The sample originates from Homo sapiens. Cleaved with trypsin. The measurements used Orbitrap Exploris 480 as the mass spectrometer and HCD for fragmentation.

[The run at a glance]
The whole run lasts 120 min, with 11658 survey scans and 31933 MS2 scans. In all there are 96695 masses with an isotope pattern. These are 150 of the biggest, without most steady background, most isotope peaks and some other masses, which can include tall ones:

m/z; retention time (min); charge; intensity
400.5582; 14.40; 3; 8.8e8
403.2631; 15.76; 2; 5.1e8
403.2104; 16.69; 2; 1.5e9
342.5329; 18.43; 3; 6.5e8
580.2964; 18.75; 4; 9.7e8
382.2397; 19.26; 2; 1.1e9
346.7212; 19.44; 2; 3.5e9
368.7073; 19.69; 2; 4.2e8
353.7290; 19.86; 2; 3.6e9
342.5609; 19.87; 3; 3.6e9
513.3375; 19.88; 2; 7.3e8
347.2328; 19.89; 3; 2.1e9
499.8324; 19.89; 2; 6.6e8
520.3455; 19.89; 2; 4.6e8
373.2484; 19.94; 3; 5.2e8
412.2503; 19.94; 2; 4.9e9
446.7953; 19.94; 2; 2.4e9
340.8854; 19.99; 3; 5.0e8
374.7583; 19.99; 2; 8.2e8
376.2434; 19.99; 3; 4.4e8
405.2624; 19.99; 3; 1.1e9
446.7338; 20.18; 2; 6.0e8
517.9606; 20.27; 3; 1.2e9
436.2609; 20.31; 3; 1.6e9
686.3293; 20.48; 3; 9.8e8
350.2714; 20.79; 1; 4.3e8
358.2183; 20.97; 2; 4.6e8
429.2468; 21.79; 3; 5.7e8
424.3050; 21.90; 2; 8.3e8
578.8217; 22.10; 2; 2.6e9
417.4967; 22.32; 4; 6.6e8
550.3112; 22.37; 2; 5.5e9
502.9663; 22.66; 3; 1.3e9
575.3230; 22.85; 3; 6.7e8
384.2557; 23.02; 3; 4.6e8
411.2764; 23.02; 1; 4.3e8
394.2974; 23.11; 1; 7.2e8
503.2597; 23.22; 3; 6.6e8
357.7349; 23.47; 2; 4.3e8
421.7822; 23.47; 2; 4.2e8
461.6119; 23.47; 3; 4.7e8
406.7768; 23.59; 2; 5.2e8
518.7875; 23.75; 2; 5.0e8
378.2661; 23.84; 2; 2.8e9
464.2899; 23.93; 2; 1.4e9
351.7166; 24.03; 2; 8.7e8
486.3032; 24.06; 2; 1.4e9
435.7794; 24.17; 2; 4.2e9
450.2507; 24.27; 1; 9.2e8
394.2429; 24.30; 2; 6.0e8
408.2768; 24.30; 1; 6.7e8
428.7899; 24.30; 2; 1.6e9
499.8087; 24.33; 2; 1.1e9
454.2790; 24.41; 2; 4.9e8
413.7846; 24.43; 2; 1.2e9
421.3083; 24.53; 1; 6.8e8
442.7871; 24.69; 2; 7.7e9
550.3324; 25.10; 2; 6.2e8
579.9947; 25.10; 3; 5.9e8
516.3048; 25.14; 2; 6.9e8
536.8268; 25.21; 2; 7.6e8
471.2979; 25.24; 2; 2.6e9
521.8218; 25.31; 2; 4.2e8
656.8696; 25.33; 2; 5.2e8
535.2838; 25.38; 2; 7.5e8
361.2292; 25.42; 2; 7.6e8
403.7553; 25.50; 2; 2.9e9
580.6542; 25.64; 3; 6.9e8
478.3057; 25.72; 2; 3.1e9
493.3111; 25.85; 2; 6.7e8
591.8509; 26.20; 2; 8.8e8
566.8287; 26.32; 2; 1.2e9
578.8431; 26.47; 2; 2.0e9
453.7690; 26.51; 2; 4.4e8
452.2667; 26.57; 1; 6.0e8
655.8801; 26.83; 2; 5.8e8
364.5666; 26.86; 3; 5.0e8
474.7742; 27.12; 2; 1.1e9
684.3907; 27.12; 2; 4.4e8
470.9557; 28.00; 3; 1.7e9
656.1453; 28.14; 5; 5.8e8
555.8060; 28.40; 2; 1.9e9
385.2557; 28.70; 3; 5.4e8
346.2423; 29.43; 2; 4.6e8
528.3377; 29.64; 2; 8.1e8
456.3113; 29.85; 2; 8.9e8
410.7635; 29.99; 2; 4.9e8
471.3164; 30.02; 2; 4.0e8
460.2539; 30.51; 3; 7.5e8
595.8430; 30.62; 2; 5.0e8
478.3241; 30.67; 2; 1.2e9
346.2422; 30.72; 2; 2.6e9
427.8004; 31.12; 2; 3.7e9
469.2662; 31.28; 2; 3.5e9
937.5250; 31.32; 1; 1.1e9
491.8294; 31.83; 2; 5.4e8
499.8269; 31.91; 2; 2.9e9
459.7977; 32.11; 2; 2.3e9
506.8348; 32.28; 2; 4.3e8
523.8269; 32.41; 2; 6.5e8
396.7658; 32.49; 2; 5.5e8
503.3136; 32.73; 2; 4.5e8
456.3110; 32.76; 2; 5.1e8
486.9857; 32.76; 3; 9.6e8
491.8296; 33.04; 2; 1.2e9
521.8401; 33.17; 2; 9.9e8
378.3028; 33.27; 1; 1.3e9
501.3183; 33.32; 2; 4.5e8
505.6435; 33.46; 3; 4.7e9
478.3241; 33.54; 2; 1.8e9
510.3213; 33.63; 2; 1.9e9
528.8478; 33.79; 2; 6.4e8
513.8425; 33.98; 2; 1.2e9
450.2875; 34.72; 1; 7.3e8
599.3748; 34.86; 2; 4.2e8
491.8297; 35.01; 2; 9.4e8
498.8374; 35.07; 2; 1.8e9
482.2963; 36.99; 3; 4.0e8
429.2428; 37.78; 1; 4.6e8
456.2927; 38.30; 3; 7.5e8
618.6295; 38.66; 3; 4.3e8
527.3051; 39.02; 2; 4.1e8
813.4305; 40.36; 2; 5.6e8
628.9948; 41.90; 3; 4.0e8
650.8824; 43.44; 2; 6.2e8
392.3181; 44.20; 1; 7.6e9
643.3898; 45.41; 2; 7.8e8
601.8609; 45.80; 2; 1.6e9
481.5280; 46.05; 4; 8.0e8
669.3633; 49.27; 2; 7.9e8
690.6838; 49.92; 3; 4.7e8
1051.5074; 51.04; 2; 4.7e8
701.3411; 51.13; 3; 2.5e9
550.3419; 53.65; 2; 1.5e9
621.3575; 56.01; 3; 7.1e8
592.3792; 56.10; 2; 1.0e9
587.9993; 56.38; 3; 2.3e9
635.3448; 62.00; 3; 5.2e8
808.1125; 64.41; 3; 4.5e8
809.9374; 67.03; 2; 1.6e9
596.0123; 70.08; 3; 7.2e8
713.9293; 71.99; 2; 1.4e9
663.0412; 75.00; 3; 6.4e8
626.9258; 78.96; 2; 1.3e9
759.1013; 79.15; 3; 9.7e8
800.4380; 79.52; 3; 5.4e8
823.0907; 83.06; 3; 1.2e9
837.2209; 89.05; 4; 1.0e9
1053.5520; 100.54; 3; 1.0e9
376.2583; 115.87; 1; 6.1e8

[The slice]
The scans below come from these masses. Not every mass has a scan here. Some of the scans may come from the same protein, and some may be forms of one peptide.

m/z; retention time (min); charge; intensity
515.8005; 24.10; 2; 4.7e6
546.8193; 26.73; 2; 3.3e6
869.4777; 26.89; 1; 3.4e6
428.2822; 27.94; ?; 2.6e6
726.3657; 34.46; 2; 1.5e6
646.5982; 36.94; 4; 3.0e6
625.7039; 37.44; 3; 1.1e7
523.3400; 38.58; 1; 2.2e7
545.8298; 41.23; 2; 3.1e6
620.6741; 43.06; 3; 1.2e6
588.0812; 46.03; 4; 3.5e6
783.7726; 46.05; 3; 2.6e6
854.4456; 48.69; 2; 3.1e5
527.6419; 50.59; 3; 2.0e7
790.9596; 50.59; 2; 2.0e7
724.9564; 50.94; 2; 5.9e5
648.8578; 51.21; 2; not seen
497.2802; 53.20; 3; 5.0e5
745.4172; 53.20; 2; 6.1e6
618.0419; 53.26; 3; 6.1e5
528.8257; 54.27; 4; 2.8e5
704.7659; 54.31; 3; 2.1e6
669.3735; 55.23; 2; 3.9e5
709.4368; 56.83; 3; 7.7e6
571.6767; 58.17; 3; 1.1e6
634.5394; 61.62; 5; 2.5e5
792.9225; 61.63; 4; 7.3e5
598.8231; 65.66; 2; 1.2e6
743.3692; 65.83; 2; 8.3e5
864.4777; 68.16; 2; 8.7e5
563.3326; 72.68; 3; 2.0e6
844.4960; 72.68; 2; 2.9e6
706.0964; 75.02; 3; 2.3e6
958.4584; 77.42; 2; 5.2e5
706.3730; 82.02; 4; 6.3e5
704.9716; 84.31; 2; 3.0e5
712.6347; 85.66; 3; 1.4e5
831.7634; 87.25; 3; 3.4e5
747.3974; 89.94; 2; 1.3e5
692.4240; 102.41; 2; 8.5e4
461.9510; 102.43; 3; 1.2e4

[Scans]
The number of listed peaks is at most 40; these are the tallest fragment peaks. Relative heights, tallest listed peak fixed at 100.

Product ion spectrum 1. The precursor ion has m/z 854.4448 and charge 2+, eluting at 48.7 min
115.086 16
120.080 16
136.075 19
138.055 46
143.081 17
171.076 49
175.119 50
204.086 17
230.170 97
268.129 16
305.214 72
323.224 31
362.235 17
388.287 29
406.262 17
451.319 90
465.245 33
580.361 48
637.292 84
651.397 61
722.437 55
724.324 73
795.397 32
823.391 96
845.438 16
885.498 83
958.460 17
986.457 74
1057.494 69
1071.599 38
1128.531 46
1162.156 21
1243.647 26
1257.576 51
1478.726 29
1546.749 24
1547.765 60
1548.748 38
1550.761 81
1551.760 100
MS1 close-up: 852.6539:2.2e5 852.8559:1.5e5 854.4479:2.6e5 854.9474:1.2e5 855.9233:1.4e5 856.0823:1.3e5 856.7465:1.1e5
Sequence: (tmtpro)-C(cam)GDSVYAAEK(tmtpro)
Probability correct: 99%
Could also be: none in contention
Protein: Cysteine and glycine-rich protein 2 (CSRP2, Q16527)
Identified fragments: 115.086: int(AA-CO), 136.075: imm Y, 143.081: int(AA), 305.214: cleaved tag, 451.319: y1+, 465.245: b1+, 580.361: y2+, 637.292: b3+, 651.397: y3+, 722.437: y4+, 724.324: b4+, 795.397: a5+, 823.391: b5+, 845.438: precursor-H2O++, 885.498: y5+, 958.460: a6+, 986.457: b6+, 1057.494: b7+, 1071.599: y7+, 1128.531: b8+, 1243.647: y9+, 1257.576: b9+

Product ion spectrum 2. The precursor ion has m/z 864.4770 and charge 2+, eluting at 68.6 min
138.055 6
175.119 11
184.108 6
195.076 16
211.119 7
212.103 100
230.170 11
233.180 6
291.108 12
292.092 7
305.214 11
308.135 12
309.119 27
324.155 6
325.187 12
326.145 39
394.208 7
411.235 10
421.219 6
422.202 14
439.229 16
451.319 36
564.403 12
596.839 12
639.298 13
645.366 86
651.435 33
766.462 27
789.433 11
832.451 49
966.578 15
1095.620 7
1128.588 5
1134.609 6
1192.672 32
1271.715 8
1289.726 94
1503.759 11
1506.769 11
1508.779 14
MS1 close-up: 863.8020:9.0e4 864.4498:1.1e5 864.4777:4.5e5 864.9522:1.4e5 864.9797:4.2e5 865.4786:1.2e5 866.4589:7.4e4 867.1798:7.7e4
Sequence: NPNLPPETVDSLK(tmtpro)
Probability correct: 99%
Could also be: none in contention
Protein: Apolipoprotein D (APOD, P05090)
Identified fragments: 184.108: a2+, 195.076: b2-NH3+, 212.103: b2+, 305.214: cleaved tag, 308.135: b3-H2O+, 309.119: b3-NH3+, 324.155: int(PPE), 325.187: int(PNL), 326.145: b3+, 411.235: a4+, 421.219: b4-H2O+, 422.202: b4-NH3+, 439.229: b4+, 451.319: y1+, 564.403: y2+, 596.839: y8++, 639.298: int(PPETVD), 645.366: y9++, 651.435: y3+, 766.462: y4+, 966.578: y6+, 1095.620: y7+, 1192.672: y8+, 1271.715: y9-H2O+, 1289.726: y9+

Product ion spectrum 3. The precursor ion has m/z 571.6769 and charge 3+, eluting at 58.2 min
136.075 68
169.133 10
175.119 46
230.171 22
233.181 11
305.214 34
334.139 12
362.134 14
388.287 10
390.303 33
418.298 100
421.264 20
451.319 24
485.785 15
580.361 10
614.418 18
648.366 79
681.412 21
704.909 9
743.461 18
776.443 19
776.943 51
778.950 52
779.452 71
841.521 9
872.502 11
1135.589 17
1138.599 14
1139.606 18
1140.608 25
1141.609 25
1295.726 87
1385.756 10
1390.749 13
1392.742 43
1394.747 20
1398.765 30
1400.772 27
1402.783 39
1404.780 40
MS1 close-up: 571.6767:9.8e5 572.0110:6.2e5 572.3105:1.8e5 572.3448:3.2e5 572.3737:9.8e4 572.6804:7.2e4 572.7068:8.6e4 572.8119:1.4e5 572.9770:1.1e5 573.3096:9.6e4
Sequence: (tmtpro)-LPVEEAYK(tmtpro)R
Probability correct: 99%
Could also be: none in contention
Protein: Desmoplakin (DSP, P15924)
Identified fragments: 136.075: imm Y, 175.119: y1+, 305.214: cleaved tag, 390.303: a1+, 418.298: b1+, 421.264: y4++, 485.785: y5++, 614.418: b3+, 648.366: y8++, 743.461: b4+, 841.521: y4+, 872.502: b5+, 1295.726: y8+

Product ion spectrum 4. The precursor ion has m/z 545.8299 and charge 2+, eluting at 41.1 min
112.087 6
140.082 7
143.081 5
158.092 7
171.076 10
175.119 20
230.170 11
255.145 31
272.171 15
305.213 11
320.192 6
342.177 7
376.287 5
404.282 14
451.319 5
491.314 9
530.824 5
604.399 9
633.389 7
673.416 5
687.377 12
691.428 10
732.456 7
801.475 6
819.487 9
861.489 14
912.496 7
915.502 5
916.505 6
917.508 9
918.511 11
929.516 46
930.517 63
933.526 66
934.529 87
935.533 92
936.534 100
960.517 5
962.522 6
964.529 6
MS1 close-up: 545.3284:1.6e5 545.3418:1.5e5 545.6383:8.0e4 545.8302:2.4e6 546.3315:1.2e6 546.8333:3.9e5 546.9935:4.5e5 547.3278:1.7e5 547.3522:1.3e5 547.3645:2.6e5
Sequence: (tmtpro)-VSLSQPR
Probability correct: 99%
Could also be: none in contention
Protein: Isoform 2 of Latent-transforming growth factor beta-binding protein 4 (LTBP4, Q8N2S1-2) (or a close relative)
Identified fragments: 112.087: imm R-NH3, 158.092: y1-NH3+, 175.119: y1+, 255.145: y2-NH3+, 272.171: y2+, 305.213: cleaved tag, 376.287: a1+, 404.282: b1+, 491.314: b2+, 604.399: b3+, 673.416: b4-H2O+, 687.377: y6+, 691.428: b4+, 801.475: b5-H2O+, 819.487: b5+

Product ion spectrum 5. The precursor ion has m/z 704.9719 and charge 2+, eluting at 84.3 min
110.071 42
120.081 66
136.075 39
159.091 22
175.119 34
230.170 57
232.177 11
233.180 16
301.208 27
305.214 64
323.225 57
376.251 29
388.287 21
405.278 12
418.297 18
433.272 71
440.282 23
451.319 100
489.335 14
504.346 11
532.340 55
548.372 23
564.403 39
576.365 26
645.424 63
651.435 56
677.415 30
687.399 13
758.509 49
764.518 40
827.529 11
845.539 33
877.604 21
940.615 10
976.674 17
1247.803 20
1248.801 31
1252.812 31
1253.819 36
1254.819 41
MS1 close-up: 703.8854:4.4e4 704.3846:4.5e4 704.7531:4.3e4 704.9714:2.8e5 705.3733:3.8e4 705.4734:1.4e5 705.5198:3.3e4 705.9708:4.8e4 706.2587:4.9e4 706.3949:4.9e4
Sequence: (tmtpro)-QVLLSLK(tmtpro)
Probability correct: 99%
Could also be: none in contention
Protein: Chondroitin sulfate proteoglycan 4 (CSPG4, Q6UVK1)
Identified fragments: 305.214: cleaved tag, 405.278: a1+, 433.272: b1+, 451.319: y1+, 504.346: a2+, 532.340: b2+, 564.403: y2+, 645.424: b3+, 651.435: y3+, 758.509: b4+, 764.518: y4+, 827.529: b5-H2O+, 845.539: b5+, 877.604: y5+, 940.615: b6-H2O+, 976.674: y6+

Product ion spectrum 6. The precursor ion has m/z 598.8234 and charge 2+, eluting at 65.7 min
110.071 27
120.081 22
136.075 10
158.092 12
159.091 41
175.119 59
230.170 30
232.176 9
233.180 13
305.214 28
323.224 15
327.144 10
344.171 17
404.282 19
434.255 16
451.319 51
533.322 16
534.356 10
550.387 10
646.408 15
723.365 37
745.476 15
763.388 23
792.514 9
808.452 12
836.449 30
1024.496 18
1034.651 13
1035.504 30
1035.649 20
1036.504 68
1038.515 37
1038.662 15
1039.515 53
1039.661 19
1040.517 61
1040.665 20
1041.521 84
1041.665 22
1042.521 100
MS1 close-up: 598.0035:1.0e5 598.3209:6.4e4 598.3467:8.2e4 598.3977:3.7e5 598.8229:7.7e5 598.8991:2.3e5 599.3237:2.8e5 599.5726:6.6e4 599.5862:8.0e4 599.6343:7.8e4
Sequence: (tmtpro)-EMTGIWR
Probability correct: 85%
Could also be: (tmtpro)-EMTGLWR (10%)
I/L variants: identical fragment masses.
Protein: Chloride intracellular channel protein 4 (CLIC4, Q9Y696) (or a close relative)
Identified fragments for the leading candidate: 158.092: y1-NH3+, 159.091: imm W, 175.119: y1+, 305.214: cleaved tag, 344.171: y2-NH3+, 434.255: b1+, 723.365: b4+, 763.388: y6+, 808.452: a5+, 836.449: b5+

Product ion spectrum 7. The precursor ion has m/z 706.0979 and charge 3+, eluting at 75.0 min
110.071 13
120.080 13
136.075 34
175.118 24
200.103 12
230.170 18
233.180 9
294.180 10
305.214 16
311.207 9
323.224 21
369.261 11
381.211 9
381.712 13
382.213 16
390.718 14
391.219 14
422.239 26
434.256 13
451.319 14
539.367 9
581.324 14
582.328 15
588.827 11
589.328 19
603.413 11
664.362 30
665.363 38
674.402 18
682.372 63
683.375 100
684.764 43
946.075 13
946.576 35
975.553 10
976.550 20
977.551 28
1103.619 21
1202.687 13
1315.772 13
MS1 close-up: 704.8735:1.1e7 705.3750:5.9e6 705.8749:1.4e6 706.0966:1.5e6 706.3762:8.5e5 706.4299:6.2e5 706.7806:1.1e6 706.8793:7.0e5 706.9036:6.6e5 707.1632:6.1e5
Sequence: (tmtpro)-K(tmtpro)IVGAM(ox)VQIITYR
Probability correct: 90%
Could also be: none in contention
Protein: Myeloperoxidase (MPO, P05164)
Identified fragments: 136.075: imm Y, 175.118: y1+, 305.214: cleaved tag, 369.261: b1++, 539.367: b5++, 684.764: precursor-CH4SO+++, 1103.619: y10-CH4SO+, 1202.687: y11-CH4SO+, 1315.772: y12-CH4SO+

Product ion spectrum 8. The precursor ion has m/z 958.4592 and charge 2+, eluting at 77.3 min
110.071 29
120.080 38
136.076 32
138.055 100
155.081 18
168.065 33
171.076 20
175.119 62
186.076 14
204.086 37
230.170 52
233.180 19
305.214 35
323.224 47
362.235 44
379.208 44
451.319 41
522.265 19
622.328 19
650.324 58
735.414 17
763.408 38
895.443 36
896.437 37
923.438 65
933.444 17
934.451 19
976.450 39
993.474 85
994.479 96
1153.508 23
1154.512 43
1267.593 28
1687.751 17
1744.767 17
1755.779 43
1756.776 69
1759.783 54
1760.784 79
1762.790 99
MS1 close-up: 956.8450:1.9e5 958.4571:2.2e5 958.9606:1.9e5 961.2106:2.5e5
Sequence: (tmtpro)-GC(cam)QLC(cam)PPFGSEGFR
Probability correct: 99%
Could also be: none in contention
Protein: Isoform 2 of Latent-transforming growth factor beta-binding protein 4 (LTBP4, Q8N2S1-2) (or a close relative)
Identified fragments: 120.080: imm F, 175.119: y1+, 305.214: cleaved tag, 362.235: b1+, 379.208: y3+, 522.265: b2+, 622.328: a3+, 650.324: b3+, 735.414: a4+, 763.408: b4+, 895.443: a5+, 923.438: b5+, 976.450: y9-NH3+, 993.474: y9+, 994.479: y9+ M+1, 1153.508: y10+

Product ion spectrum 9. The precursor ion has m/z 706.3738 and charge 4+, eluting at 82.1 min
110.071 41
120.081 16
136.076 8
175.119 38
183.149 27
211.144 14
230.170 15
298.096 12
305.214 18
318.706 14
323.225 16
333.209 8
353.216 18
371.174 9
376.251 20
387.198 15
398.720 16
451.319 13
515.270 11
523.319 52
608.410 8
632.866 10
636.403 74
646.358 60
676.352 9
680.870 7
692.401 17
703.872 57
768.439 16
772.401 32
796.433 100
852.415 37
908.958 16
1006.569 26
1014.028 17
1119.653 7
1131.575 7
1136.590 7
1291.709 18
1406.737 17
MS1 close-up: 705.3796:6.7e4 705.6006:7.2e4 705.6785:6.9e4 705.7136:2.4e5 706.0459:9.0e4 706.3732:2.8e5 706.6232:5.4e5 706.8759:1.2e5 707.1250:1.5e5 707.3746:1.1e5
Sequence: (tmtpro)-AFLC(cam)PLIC(cam)HN(deam)GGVC(cam)VK(tmtpro)PDR
Probability correct: 99%
Could also be: none in contention
Protein: Isoform 2 of Latent-transforming growth factor beta-binding protein 4 (LTBP4, Q8N2S1-2)
Identified fragments: 110.071: imm H, 120.081: imm F, 175.119: y1+, 183.149: int(PL-CO), 211.144: int(PL), 298.096: int(C(cam)H), 305.214: cleaved tag, 371.174: int(LC(cam)P), 376.251: b1+, 387.198: y3+, 515.270: y11+++, 523.319: b2+, 608.410: a3+, 636.403: b3+, 646.358: y9++, 676.352: y15+++, 703.872: y10++, 768.439: a4+, 772.401: y11++, 796.433: b4+, 852.415: y12++, 908.958: y13++, 1006.569: b6+, 1014.028: y15++, 1119.653: b7+, 1291.709: y9+, 1406.737: y10+

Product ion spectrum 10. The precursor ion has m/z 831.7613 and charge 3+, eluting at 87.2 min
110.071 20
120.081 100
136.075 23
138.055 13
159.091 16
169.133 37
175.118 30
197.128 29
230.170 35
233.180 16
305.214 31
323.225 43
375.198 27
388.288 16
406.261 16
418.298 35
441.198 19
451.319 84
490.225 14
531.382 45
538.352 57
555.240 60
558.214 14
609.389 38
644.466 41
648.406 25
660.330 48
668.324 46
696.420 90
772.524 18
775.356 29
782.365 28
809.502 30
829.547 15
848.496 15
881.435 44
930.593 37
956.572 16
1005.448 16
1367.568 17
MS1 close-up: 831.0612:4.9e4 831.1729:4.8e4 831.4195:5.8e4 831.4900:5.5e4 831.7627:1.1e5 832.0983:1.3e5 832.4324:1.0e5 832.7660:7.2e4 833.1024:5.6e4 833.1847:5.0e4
Sequence: no reliable match

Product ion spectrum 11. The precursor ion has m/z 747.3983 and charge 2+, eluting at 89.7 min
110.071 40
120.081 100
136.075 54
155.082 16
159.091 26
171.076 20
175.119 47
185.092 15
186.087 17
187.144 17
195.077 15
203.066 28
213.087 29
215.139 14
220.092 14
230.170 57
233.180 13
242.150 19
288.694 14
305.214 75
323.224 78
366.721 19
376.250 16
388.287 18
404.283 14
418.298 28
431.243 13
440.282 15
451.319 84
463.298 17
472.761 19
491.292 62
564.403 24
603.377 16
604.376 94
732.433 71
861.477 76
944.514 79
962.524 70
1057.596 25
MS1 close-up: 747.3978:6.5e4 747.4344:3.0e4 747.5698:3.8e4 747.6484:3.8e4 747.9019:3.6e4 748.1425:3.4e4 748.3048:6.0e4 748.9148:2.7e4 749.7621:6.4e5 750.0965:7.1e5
Sequence: (tmtpro)-WIQETIQANS
Probability correct: 99%
Could also be: none in contention
Protein: Kallikrein-5 (KLK5, Q9Y337)
Identified fragments: 159.091: imm W, 203.066: y2-NH3+, 220.092: y2+, 305.214: cleaved tag, 463.298: a1+, 491.292: b1+, 604.376: b2+, 732.433: b3+, 861.477: b4+, 944.514: b5-H2O+, 962.524: b5+, 1057.596: b6-H2O+

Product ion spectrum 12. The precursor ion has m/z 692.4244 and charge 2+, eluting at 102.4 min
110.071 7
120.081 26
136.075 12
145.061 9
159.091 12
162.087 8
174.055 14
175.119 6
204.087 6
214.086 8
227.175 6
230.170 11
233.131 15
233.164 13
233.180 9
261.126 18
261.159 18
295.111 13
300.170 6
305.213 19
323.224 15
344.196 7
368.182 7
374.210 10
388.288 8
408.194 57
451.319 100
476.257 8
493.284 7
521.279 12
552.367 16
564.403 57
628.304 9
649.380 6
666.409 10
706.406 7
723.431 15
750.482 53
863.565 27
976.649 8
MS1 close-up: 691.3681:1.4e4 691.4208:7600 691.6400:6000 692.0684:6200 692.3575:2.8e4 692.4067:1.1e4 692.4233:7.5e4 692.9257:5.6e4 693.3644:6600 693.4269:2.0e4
Sequence: LFM(ox)ILWLK(tmtpro)
Probability correct: 99%
Could also be: none in contention
Protein: Chloride intracellular channel protein 4 (CLIC4, Q9Y696) (or a close relative)
Identified fragments: 120.081: imm F, 159.091: imm W, 227.175: int(IL), 233.131: int(M(ox)I-CO), 233.164: a2+, 261.126: int(M(ox)I), 261.159: b2+, 295.111: int(FM(ox)), 300.170: int(LW), 305.213: cleaved tag, 344.196: b3-CH4SO+, 374.210: int(M(ox)IL), 408.194: b3+, 451.319: y1+, 493.284: a4+, 521.279: b4+, 564.403: y2+, 750.482: y3+, 863.565: y4+, 976.649: y5+

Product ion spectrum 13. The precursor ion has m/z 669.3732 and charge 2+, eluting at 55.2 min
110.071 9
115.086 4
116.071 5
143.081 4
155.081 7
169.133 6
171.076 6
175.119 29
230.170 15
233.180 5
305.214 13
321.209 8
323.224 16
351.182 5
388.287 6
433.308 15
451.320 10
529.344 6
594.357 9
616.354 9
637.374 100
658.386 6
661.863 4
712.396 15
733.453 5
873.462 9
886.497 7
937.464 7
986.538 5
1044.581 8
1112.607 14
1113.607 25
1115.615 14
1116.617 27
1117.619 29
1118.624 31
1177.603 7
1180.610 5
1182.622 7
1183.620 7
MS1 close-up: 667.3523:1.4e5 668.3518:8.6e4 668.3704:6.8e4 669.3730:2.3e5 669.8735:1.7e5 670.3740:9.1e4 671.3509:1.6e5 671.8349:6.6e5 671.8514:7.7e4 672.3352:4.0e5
Sequence: (tmtpro)-M(ox)VEEQLIR
Probability correct: 90%
Could also be: none in contention
Protein: Chondroitin sulfate proteoglycan 4 (CSPG4, Q6UVK1)
Identified fragments: 175.119: y1+, 305.214: cleaved tag, 529.344: y4+, 637.374: precursor-CH4SO++, 658.386: y5+, 873.462: b5-CH4SO+, 886.497: y7+, 937.464: b5+

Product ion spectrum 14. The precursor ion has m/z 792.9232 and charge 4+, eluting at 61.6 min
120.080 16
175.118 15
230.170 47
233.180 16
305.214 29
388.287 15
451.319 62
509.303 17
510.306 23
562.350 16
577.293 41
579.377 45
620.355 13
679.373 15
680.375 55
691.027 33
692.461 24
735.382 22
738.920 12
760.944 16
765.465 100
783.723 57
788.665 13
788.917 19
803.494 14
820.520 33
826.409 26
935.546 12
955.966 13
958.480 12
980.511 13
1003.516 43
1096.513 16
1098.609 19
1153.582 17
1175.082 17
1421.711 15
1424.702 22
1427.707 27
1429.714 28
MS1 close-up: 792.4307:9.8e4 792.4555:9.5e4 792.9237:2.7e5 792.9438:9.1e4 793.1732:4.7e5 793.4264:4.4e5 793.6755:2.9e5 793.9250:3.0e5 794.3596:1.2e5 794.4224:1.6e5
Sequence: (tmtpro)-SVEDRFDQQK(tmtpro)NDYDQLQK(tmtpro)
Probability correct: 99%
Could also be: none in contention
Protein: Desmoplakin (DSP, P15924)
Identified fragments: 120.080: imm F, 305.214: cleaved tag, 451.319: y1+, 562.350: y2-NH3+, 577.293: b7++, 579.377: y2+, 620.355: b3+, 691.027: b12+++, 692.461: y3+, 735.382: b4+, 783.723: b14+++, 788.665: precursor-NH3++++, 788.917: precursor-NH3++++ M+1, 803.494: y4-NH3+, 820.520: y4+, 826.409: b15+++, 935.546: y5+, 1098.609: y6+, 1153.582: b7+, 1175.082: b14++

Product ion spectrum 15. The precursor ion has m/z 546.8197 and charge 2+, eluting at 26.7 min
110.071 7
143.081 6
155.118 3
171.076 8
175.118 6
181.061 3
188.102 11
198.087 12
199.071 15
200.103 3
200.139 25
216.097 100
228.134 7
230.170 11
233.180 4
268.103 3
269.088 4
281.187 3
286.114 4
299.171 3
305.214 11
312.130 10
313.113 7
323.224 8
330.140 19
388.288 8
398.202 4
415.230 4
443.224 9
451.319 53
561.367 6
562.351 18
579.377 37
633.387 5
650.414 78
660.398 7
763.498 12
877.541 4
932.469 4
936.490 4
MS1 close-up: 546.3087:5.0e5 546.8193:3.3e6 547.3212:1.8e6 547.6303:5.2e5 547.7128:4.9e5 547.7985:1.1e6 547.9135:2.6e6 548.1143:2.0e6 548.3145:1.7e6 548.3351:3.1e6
Sequence: NTNIAQK(tmtpro)
Probability correct: 99%
Could also be: none in contention
Protein: Desmoplakin (DSP, P15924)
Identified fragments: 188.102: a2+, 198.087: b2-H2O+, 199.071: b2-NH3+, 200.103: int(AQ), 200.139: int(NI-CO), 216.097: b2+, 228.134: int(NI), 299.171: int(NIA), 305.214: cleaved tag, 312.130: b3-H2O+, 313.113: b3-NH3+, 330.140: b3+, 415.230: a4+, 443.224: b4+, 451.319: y1+, 561.367: y2-H2O+, 562.351: y2-NH3+, 579.377: y2+, 633.387: y3-NH3+, 650.414: y3+, 763.498: y4+, 877.541: y5+

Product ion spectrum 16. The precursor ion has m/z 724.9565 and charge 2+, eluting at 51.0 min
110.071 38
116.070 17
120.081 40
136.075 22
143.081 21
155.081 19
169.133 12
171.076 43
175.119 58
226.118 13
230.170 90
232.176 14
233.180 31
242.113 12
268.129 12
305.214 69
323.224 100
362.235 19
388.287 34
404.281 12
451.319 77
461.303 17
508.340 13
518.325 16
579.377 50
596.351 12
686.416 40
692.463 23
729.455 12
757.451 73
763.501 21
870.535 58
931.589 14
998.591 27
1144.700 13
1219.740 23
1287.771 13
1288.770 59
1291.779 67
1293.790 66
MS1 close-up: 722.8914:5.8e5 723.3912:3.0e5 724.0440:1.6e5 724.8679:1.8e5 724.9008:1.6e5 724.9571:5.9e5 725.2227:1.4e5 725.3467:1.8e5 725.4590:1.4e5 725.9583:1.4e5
Sequence: (tmtpro)-RQPAIQK(tmtpro)
Probability correct: 25%
Could also be: none in contention
Protein: Paired amphipathic helix protein Sin3b (SIN3B, O75182), if the peptide is right
Identified fragments: 305.214: cleaved tag, 451.319: y1+, 461.303: b1+, 579.377: y2+, 686.416: b3+, 692.463: y3+, 757.451: b4+, 763.501: y4+, 870.535: b5+, 998.591: b6+

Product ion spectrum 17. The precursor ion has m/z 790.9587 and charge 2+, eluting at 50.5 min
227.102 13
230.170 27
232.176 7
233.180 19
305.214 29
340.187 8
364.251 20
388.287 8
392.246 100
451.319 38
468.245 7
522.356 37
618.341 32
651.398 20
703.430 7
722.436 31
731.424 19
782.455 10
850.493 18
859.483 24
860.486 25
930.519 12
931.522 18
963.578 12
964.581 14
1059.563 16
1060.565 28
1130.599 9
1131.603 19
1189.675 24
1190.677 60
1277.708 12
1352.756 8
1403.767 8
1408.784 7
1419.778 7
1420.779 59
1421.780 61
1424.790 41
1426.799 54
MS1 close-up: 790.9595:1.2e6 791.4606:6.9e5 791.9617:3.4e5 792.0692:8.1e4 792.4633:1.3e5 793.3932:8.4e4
Sequence: (tmtpro)-SPELQAEAK(tmtpro)
Probability correct: 99%
Could also be: none in contention
Protein: Apolipoprotein A-II (APOA2, P02652)
Identified fragments: 227.102: int(PE), 305.214: cleaved tag, 340.187: int(PEL), 364.251: a1+, 392.246: b1+, 451.319: y1+, 468.245: int(PELQ), 522.356: y2+, 618.341: b3+, 651.398: y3+, 703.430: a4+, 722.436: y4+, 731.424: b4+, 850.493: y5+, 859.483: b5+, 860.486: b5+ M+1, 930.519: b6+, 963.578: y6+, 964.581: y6+ M+1, 1059.563: b7+, 1130.599: b8+, 1189.675: y8+

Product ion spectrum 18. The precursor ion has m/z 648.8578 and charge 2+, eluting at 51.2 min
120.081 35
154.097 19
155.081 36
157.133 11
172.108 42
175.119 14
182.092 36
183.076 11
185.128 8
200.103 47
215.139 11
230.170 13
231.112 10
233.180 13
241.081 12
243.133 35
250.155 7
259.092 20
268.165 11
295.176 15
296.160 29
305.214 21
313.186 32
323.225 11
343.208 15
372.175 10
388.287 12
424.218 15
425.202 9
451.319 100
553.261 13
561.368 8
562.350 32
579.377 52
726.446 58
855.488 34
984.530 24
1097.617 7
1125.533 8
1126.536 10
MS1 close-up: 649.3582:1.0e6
Sequence: QALEEFQK(tmtpro)
Probability correct: 99%
Could also be: none in contention
Protein: Complement component C8 beta chain (C8B, P07358)
Identified fragments: 120.081: imm F, 157.133: int(AL-CO), 172.108: a2+, 182.092: b2-H2O+, 183.076: b2-NH3+, 185.128: int(AL), 200.103: b2+, 215.139: int(LE-CO), 241.081: int(EE-H2O), 243.133: int(LE), 259.092: int(EE), 295.176: b3-H2O+, 296.160: b3-NH3+, 305.214: cleaved tag, 313.186: b3+, 372.175: int(LEE), 424.218: b4-H2O+, 425.202: b4-NH3+, 451.319: y1+, 553.261: b5-H2O+, 561.368: y2-H2O+, 562.350: y2-NH3+, 579.377: y2+, 726.446: y3+, 855.488: y4+, 984.530: y5+, 1097.617: y6+

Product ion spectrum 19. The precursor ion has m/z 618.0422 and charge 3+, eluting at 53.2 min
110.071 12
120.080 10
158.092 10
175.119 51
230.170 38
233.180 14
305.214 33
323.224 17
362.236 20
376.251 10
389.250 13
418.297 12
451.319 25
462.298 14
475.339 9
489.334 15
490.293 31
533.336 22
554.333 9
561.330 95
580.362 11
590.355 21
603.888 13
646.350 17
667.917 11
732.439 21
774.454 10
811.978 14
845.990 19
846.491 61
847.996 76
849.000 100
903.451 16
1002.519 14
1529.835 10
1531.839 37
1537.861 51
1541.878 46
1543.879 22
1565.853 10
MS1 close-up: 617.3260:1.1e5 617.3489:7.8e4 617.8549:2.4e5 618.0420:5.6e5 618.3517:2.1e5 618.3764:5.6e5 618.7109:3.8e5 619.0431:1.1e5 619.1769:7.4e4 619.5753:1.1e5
Sequence: (tmtpro)-LK(tmtpro)VQEQELTR
Probability correct: 99%
Could also be: none in contention
Protein: Desmoplakin (DSP, P15924)
Identified fragments: 158.092: y1-NH3+, 175.119: y1+, 305.214: cleaved tag, 389.250: y3+, 418.297: b1+, 475.339: b3++, 603.888: b5++, 646.350: y5+, 667.917: b6++, 732.439: b7++, 903.451: y7+, 1002.519: y8+

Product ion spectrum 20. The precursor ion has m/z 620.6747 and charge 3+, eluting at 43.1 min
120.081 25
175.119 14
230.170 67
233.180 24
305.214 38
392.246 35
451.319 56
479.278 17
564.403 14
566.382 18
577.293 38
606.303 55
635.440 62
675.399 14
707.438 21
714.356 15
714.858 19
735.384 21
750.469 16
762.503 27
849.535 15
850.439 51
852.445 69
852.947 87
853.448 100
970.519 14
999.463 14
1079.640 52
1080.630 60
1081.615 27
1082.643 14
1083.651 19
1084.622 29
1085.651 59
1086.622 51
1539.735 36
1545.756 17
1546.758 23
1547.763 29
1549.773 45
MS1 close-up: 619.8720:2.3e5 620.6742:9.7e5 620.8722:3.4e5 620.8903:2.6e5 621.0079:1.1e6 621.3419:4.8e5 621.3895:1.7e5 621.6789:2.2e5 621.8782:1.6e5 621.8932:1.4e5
Relative to scan 14, this peptide measures about 1308.66 Da lighter. Recurring here: scan 14's b4+, b7++ and y1+.
Sequence: (tmtpro)-SVEDRFDQQK(tmtpro)
Probability correct: 90%
Could also be: none in contention
Protein: Desmoplakin (DSP, P15924)
Identified fragments: 120.081: imm F, 305.214: cleaved tag, 392.246: b1+, 451.319: y1+, 577.293: b7++, 707.438: y3+, 735.384: b4+

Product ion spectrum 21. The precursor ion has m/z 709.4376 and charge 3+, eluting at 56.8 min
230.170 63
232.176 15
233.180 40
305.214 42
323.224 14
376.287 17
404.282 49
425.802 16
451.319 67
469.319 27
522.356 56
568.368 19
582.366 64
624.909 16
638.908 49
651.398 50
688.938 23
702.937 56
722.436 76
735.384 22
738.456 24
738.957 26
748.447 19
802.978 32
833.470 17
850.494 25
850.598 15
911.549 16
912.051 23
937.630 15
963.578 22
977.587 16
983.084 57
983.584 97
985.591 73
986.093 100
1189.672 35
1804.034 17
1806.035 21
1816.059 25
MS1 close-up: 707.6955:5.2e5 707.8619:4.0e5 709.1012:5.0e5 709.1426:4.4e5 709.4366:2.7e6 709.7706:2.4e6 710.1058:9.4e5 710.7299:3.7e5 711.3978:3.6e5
Sequence: unassigned

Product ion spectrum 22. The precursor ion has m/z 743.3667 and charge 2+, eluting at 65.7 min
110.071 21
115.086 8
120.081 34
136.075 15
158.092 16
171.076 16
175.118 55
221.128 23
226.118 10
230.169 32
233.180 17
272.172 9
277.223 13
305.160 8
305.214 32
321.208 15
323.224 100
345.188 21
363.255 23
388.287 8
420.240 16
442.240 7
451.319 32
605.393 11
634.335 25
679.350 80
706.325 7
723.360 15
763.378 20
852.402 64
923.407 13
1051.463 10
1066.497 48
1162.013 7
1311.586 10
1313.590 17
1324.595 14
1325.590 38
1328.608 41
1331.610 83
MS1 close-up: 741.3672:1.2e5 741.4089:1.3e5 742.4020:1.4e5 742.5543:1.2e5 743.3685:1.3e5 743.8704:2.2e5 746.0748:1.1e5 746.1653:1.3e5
Sequence: (tmtpro)-DVDEC(cam)QLFR
Probability correct: 99%
Could also be: none in contention
Protein: Isoform 2 of Latent-transforming growth factor beta-binding protein 4 (LTBP4, Q8N2S1-2) (or a close relative)
Identified fragments: 120.081: imm F, 158.092: y1-NH3+, 175.118: y1+, 305.160: y2-NH3+, 305.214: cleaved tag, 420.240: b1+, 634.335: b3+, 723.360: y5+, 763.378: b4+, 852.402: y6+, 923.407: b5+, 1051.463: b6+, 1066.497: y8+

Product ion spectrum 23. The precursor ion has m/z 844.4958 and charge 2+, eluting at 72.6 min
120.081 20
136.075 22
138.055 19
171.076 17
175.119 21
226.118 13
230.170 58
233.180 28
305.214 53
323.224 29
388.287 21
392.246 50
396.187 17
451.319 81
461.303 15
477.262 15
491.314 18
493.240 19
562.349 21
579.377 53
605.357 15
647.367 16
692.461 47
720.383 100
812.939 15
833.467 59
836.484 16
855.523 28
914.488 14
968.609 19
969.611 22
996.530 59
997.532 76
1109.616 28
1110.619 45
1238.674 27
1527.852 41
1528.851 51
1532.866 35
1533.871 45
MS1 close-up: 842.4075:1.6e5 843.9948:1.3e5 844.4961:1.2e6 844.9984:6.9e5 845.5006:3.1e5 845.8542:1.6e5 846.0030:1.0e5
Sequence: (tmtpro)-SVNDLYIQK(tmtpro)
Probability correct: 99%
Could also be: none in contention
Protein: Heparin cofactor 2 (SERPIND1, P05546)
Identified fragments: 136.075: imm Y, 305.214: cleaved tag, 392.246: b1+, 451.319: y1+, 491.314: b2+, 562.349: y2-NH3+, 579.377: y2+, 605.357: b3+, 692.461: y3+, 720.383: b4+, 833.467: b5+, 855.523: y4+, 968.609: y5+, 969.611: y5+ M+1, 996.530: b6+, 1109.616: b7+

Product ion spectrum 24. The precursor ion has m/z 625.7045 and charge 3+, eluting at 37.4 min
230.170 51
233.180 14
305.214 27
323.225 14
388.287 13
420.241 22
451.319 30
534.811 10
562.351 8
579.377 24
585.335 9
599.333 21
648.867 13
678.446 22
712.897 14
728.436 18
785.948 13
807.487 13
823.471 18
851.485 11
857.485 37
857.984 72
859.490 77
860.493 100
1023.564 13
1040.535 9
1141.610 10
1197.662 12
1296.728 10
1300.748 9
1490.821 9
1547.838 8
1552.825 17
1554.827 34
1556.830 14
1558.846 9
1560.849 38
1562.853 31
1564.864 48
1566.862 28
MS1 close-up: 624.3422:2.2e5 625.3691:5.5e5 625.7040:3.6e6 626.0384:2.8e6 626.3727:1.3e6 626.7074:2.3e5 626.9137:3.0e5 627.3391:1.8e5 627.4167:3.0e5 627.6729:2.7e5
Sequence: (tmtpro)-DK(tmtpro)SEEVQK(tmtpro)
Probability correct: 99%
Could also be: none in contention
Protein: Desmoplakin (DSP, P15924)
Identified fragments: 305.214: cleaved tag, 420.241: b1+, 451.319: y1+, 534.811: b4++, 562.351: y2-NH3+, 579.377: y2+, 599.333: b5++, 648.867: b6++, 678.446: y3+, 712.897: b7++, 728.436: y7++, 807.487: y4+, 1023.564: y6+, 1197.662: b5+, 1296.728: b6+

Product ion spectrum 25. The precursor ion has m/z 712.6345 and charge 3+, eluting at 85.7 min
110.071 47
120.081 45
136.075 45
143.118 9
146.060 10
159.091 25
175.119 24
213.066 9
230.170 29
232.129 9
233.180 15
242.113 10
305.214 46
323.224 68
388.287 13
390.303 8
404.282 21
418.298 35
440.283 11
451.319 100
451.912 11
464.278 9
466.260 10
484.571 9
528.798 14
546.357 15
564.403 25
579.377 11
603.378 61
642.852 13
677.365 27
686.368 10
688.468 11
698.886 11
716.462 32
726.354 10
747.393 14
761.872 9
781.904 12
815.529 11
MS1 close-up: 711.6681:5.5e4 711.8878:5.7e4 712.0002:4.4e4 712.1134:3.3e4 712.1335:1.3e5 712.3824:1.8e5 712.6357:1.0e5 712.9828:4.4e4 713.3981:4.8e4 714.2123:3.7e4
Sequence: not identified

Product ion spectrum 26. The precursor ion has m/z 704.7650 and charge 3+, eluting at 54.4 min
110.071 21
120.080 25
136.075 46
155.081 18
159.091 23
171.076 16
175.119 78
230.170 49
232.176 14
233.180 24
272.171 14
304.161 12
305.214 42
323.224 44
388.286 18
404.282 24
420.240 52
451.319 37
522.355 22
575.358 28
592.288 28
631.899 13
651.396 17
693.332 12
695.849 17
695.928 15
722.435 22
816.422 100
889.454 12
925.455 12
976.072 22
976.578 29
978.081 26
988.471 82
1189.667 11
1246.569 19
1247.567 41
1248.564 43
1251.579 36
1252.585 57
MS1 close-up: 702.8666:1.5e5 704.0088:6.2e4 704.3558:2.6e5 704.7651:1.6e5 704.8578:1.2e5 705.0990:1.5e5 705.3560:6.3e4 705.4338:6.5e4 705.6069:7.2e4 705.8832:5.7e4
Compared with scan 17, the neutral mass is about 531.37 Da heavier. The peaks in common include scan 17's y1+, y2+, y3+, y4+ and y8+.
Sequence: (tmtpro)-VK(tmtpro)SPELQAEAK(tmtpro)
Probability correct: 99%
Could also be: none in contention
Protein: Apolipoprotein A-II (APOA2, P02652)
Identified fragments: 305.214: cleaved tag, 404.282: b1+, 451.319: y1+, 522.355: y2+, 575.358: b5++, 631.899: b6++, 651.396: y3+, 695.928: b7++, 722.435: y4+, 1189.667: y8+

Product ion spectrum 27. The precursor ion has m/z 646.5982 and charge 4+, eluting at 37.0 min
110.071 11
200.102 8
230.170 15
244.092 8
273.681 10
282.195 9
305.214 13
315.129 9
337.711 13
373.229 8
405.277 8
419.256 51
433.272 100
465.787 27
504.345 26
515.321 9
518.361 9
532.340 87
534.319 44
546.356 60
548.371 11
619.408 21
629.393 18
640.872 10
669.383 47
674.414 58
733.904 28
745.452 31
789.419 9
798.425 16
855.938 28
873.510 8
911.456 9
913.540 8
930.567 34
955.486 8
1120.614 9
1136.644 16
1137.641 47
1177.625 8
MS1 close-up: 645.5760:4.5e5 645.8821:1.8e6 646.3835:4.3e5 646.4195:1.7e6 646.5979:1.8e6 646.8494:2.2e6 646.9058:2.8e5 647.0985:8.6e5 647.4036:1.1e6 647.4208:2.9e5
Sequence: (tmtpro)-QLQAQDEEGGGHVPERPK(tmtpro)
Probability correct: 99%
Could also be: none in contention
Protein: Lymphocyte-specific protein 1 (LSP1, P33241)
Identified fragments: 110.071: imm H, 200.102: int(QA), 244.092: int(QD), 305.214: cleaved tag, 315.129: int(AQD), 405.277: a1+, 433.272: b1+, 465.787: y5++, 515.321: y6++, 518.361: a2+, 546.356: b2+, 548.371: y2+, 640.872: y9++, 669.383: y10++, 674.414: b3+, 733.904: y11++, 745.452: b4+, 789.419: y12-H2O++, 798.425: y12++, 855.938: y13++, 873.510: b5+, 911.456: y14-NH3++, 913.540: y5-NH3+, 930.567: y5+, 955.486: y15++

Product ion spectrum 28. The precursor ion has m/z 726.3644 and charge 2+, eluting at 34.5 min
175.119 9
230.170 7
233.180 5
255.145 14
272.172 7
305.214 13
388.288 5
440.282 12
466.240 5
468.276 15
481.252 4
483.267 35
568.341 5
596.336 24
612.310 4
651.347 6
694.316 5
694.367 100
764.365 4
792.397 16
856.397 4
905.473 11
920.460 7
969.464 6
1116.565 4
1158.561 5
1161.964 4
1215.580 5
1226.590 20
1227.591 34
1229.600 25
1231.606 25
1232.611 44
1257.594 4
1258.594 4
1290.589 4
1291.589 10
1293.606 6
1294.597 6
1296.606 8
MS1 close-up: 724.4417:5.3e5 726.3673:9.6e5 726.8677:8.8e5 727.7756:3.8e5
Sequence: (tmtpro)-YQPM(ox)EPNPR
Probability correct: 99%
Could also be: none in contention
Protein: Myeloperoxidase (MPO, P05164)
Identified fragments: 175.119: y1+, 255.145: y2-NH3+, 272.172: y2+, 305.214: cleaved tag, 440.282: a1+, 466.240: y4-NH3+, 468.276: b1+, 483.267: y4+, 568.341: a2+, 596.336: b2+, 612.310: y5+, 694.367: precursor-CH4SO++, 792.397: y7-CH4SO+, 856.397: y7+, 905.473: b5-CH4SO+, 920.460: y8-CH4SO+, 969.464: b5+, 1116.565: b7-CH4SO+

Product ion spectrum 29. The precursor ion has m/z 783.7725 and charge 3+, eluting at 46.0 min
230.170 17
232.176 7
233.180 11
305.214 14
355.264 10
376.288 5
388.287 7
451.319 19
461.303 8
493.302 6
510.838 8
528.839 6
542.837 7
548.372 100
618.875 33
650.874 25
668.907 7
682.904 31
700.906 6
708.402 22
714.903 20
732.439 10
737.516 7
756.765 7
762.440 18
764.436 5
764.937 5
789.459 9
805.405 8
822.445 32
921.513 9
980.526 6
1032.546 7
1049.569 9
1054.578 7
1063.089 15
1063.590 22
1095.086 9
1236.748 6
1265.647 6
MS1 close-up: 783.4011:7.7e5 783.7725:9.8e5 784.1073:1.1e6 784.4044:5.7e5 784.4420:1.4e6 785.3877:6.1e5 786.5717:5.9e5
Sequence: (tmtpro)-K(tmtpro)M(ox)TVTDQVNC(cam)PK(tmtpro)
Probability correct: 99%
Could also be: none in contention
Protein: Apolipoprotein D (APOD, P05090)
Identified fragments: 305.214: cleaved tag, 451.319: y1+, 493.302: b3++, 542.837: b4++, 548.372: y2+, 650.874: b6++, 708.402: y3+, 714.903: b7++, 737.516: b1+, 762.440: precursor-CH4SO+++, 764.436: b8++, 764.937: b8++ M+1, 822.445: y4+, 921.513: y5+, 1032.546: y6-NH3+, 1049.569: y6+, 1236.748: b6-CH4SO+, 1265.647: y8+

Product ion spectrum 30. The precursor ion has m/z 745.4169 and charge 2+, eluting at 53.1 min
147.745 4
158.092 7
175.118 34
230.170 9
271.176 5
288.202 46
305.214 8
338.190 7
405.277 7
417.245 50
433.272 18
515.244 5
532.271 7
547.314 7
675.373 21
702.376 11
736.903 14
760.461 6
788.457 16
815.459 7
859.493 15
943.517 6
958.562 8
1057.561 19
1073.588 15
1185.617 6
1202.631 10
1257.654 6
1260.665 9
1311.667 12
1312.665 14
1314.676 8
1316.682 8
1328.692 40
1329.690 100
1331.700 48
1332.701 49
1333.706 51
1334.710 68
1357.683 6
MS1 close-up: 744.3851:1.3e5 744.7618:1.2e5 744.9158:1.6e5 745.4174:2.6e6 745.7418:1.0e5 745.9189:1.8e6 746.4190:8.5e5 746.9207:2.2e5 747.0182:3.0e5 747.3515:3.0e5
Sequence: (tmtpro)-QNQIAVDEIR
Probability correct: 99%
Could also be: none in contention
Protein: Myeloperoxidase (MPO, P05164)
Identified fragments: 158.092: y1-NH3+, 175.118: y1+, 271.176: y2-NH3+, 288.202: y2+, 305.214: cleaved tag, 405.277: a1+, 417.245: y3+, 433.272: b1+, 515.244: y4-NH3+, 532.271: y4+, 547.314: b2+, 675.373: b3+, 702.376: y6+, 736.903: precursor-NH3++, 760.461: a4+, 788.457: b4+, 815.459: y7+, 859.493: b5+, 943.517: y8+, 958.562: b6+, 1057.561: y9+, 1073.588: b7+, 1202.631: b8+

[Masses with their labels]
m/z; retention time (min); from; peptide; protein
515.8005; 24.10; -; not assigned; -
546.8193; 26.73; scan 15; NTNIAQK(tmtpro); DSP
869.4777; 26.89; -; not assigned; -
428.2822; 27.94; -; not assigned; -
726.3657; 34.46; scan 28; (tmtpro)-YQPM(ox)EPNPR; MPO
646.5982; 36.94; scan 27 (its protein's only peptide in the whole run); (tmtpro)-QLQAQDEEGGGHVPERPK(tmtpro); LSP1 (rests on one peptide)
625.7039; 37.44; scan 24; (tmtpro)-DK(tmtpro)SEEVQK(tmtpro); DSP
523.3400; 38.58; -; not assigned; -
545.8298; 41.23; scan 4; (tmtpro)-VSLSQPR; LTBP4 (or a close relative)
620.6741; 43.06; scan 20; (tmtpro)-SVEDRFDQQK(tmtpro); DSP
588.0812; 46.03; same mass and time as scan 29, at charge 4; (tmtpro)-K(tmtpro)M(ox)TVTDQVNC(cam)PK(tmtpro); APOD
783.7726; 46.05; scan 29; (tmtpro)-K(tmtpro)M(ox)TVTDQVNC(cam)PK(tmtpro); APOD
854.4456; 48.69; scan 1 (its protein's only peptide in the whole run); (tmtpro)-C(cam)GDSVYAAEK(tmtpro); CSRP2 (rests on one peptide)
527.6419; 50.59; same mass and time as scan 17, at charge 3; (tmtpro)-SPELQAEAK(tmtpro); APOA2
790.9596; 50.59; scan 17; (tmtpro)-SPELQAEAK(tmtpro); APOA2
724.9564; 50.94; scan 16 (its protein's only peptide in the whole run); (tmtpro)-RQPAIQK(tmtpro) (only a guess); SIN3B, if the peptide is right (rests on one peptide)
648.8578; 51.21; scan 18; QALEEFQK(tmtpro); C8B
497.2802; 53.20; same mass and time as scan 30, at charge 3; (tmtpro)-QNQIAVDEIR; MPO
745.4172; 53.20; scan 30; (tmtpro)-QNQIAVDEIR; MPO
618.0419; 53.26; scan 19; (tmtpro)-LK(tmtpro)VQEQELTR; DSP
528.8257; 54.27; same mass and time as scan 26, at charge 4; (tmtpro)-VK(tmtpro)SPELQAEAK(tmtpro); APOA2
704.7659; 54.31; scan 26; (tmtpro)-VK(tmtpro)SPELQAEAK(tmtpro); APOA2
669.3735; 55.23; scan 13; (tmtpro)-M(ox)VEEQLIR; CSPG4
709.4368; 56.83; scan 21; not assigned; -
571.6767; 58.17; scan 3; (tmtpro)-LPVEEAYK(tmtpro)R; DSP
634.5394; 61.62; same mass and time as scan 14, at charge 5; (tmtpro)-SVEDRFDQQK(tmtpro)NDYDQLQK(tmtpro); DSP
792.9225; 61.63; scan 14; (tmtpro)-SVEDRFDQQK(tmtpro)NDYDQLQK(tmtpro); DSP
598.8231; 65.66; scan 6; (tmtpro)-EMTGIWR; CLIC4 (or a close relative)
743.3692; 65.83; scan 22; (tmtpro)-DVDEC(cam)QLFR; LTBP4 (or a close relative)
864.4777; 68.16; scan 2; NPNLPPETVDSLK(tmtpro); APOD
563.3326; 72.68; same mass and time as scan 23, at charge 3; (tmtpro)-SVNDLYIQK(tmtpro); SERPIND1
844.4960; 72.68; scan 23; (tmtpro)-SVNDLYIQK(tmtpro); SERPIND1
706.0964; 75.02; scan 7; (tmtpro)-K(tmtpro)IVGAM(ox)VQIITYR; MPO
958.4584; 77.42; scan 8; (tmtpro)-GC(cam)QLC(cam)PPFGSEGFR; LTBP4 (or a close relative)
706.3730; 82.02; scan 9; (tmtpro)-AFLC(cam)PLIC(cam)HN(deam)GGVC(cam)VK(tmtpro)PDR; LTBP4
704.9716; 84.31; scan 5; (tmtpro)-QVLLSLK(tmtpro); CSPG4
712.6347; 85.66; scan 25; not assigned; -
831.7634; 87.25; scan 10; not assigned; -
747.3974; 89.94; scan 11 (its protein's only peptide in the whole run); (tmtpro)-WIQETIQANS; KLK5 (rests on one peptide)
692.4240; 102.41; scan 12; LFM(ox)ILWLK(tmtpro); CLIC4 (or a close relative)
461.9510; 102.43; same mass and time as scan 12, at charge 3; LFM(ox)ILWLK(tmtpro); CLIC4 (or a close relative)

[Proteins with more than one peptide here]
- Scans 2 and 29: 2 peptides of Apolipoprotein D (APOD, P05090). These scans cover residues 152-164 and 176-187 of its 189 residues.
- Scans 3, 14, 15, 19, 20 and 24: 6 peptides of Desmoplakin (DSP, P15924). These scans cover residues 302-308, 942-949, 1127-1144, 1528-1537 and 2310-2318 of its 2871 residues.
- Scans 4, 8, 9 and 22: 4 peptides of Isoform 2 of Latent-transforming growth factor beta-binding protein 4 (LTBP4, Q8N2S1-2). These scans cover residues 83-101, 376-389, 419-425 and 1186-1194 of its 1557 residues. 3 of the peptides could also come from a close relative.
- Scans 5 and 13: 2 peptides of Chondroitin sulfate proteoglycan 4 (CSPG4, Q6UVK1). These scans cover residues 1424-1431 and 1579-1585 of its 2322 residues.
- Scans 6 and 12: 2 peptides of Chloride intracellular channel protein 4 (CLIC4, Q9Y696). These scans cover residues 41-48 and 213-219 of its 253 residues. Each could also come from a close relative.
- Scans 7, 28 and 30: 3 peptides of Myeloperoxidase (MPO, P05164). These scans cover residues 448-460, 516-524 and 560-569 of its 745 residues.
- Scans 17 and 26: 2 peptides of Apolipoprotein A-II (APOA2, P02652). These scans cover residues 52-62 of its 100 residues.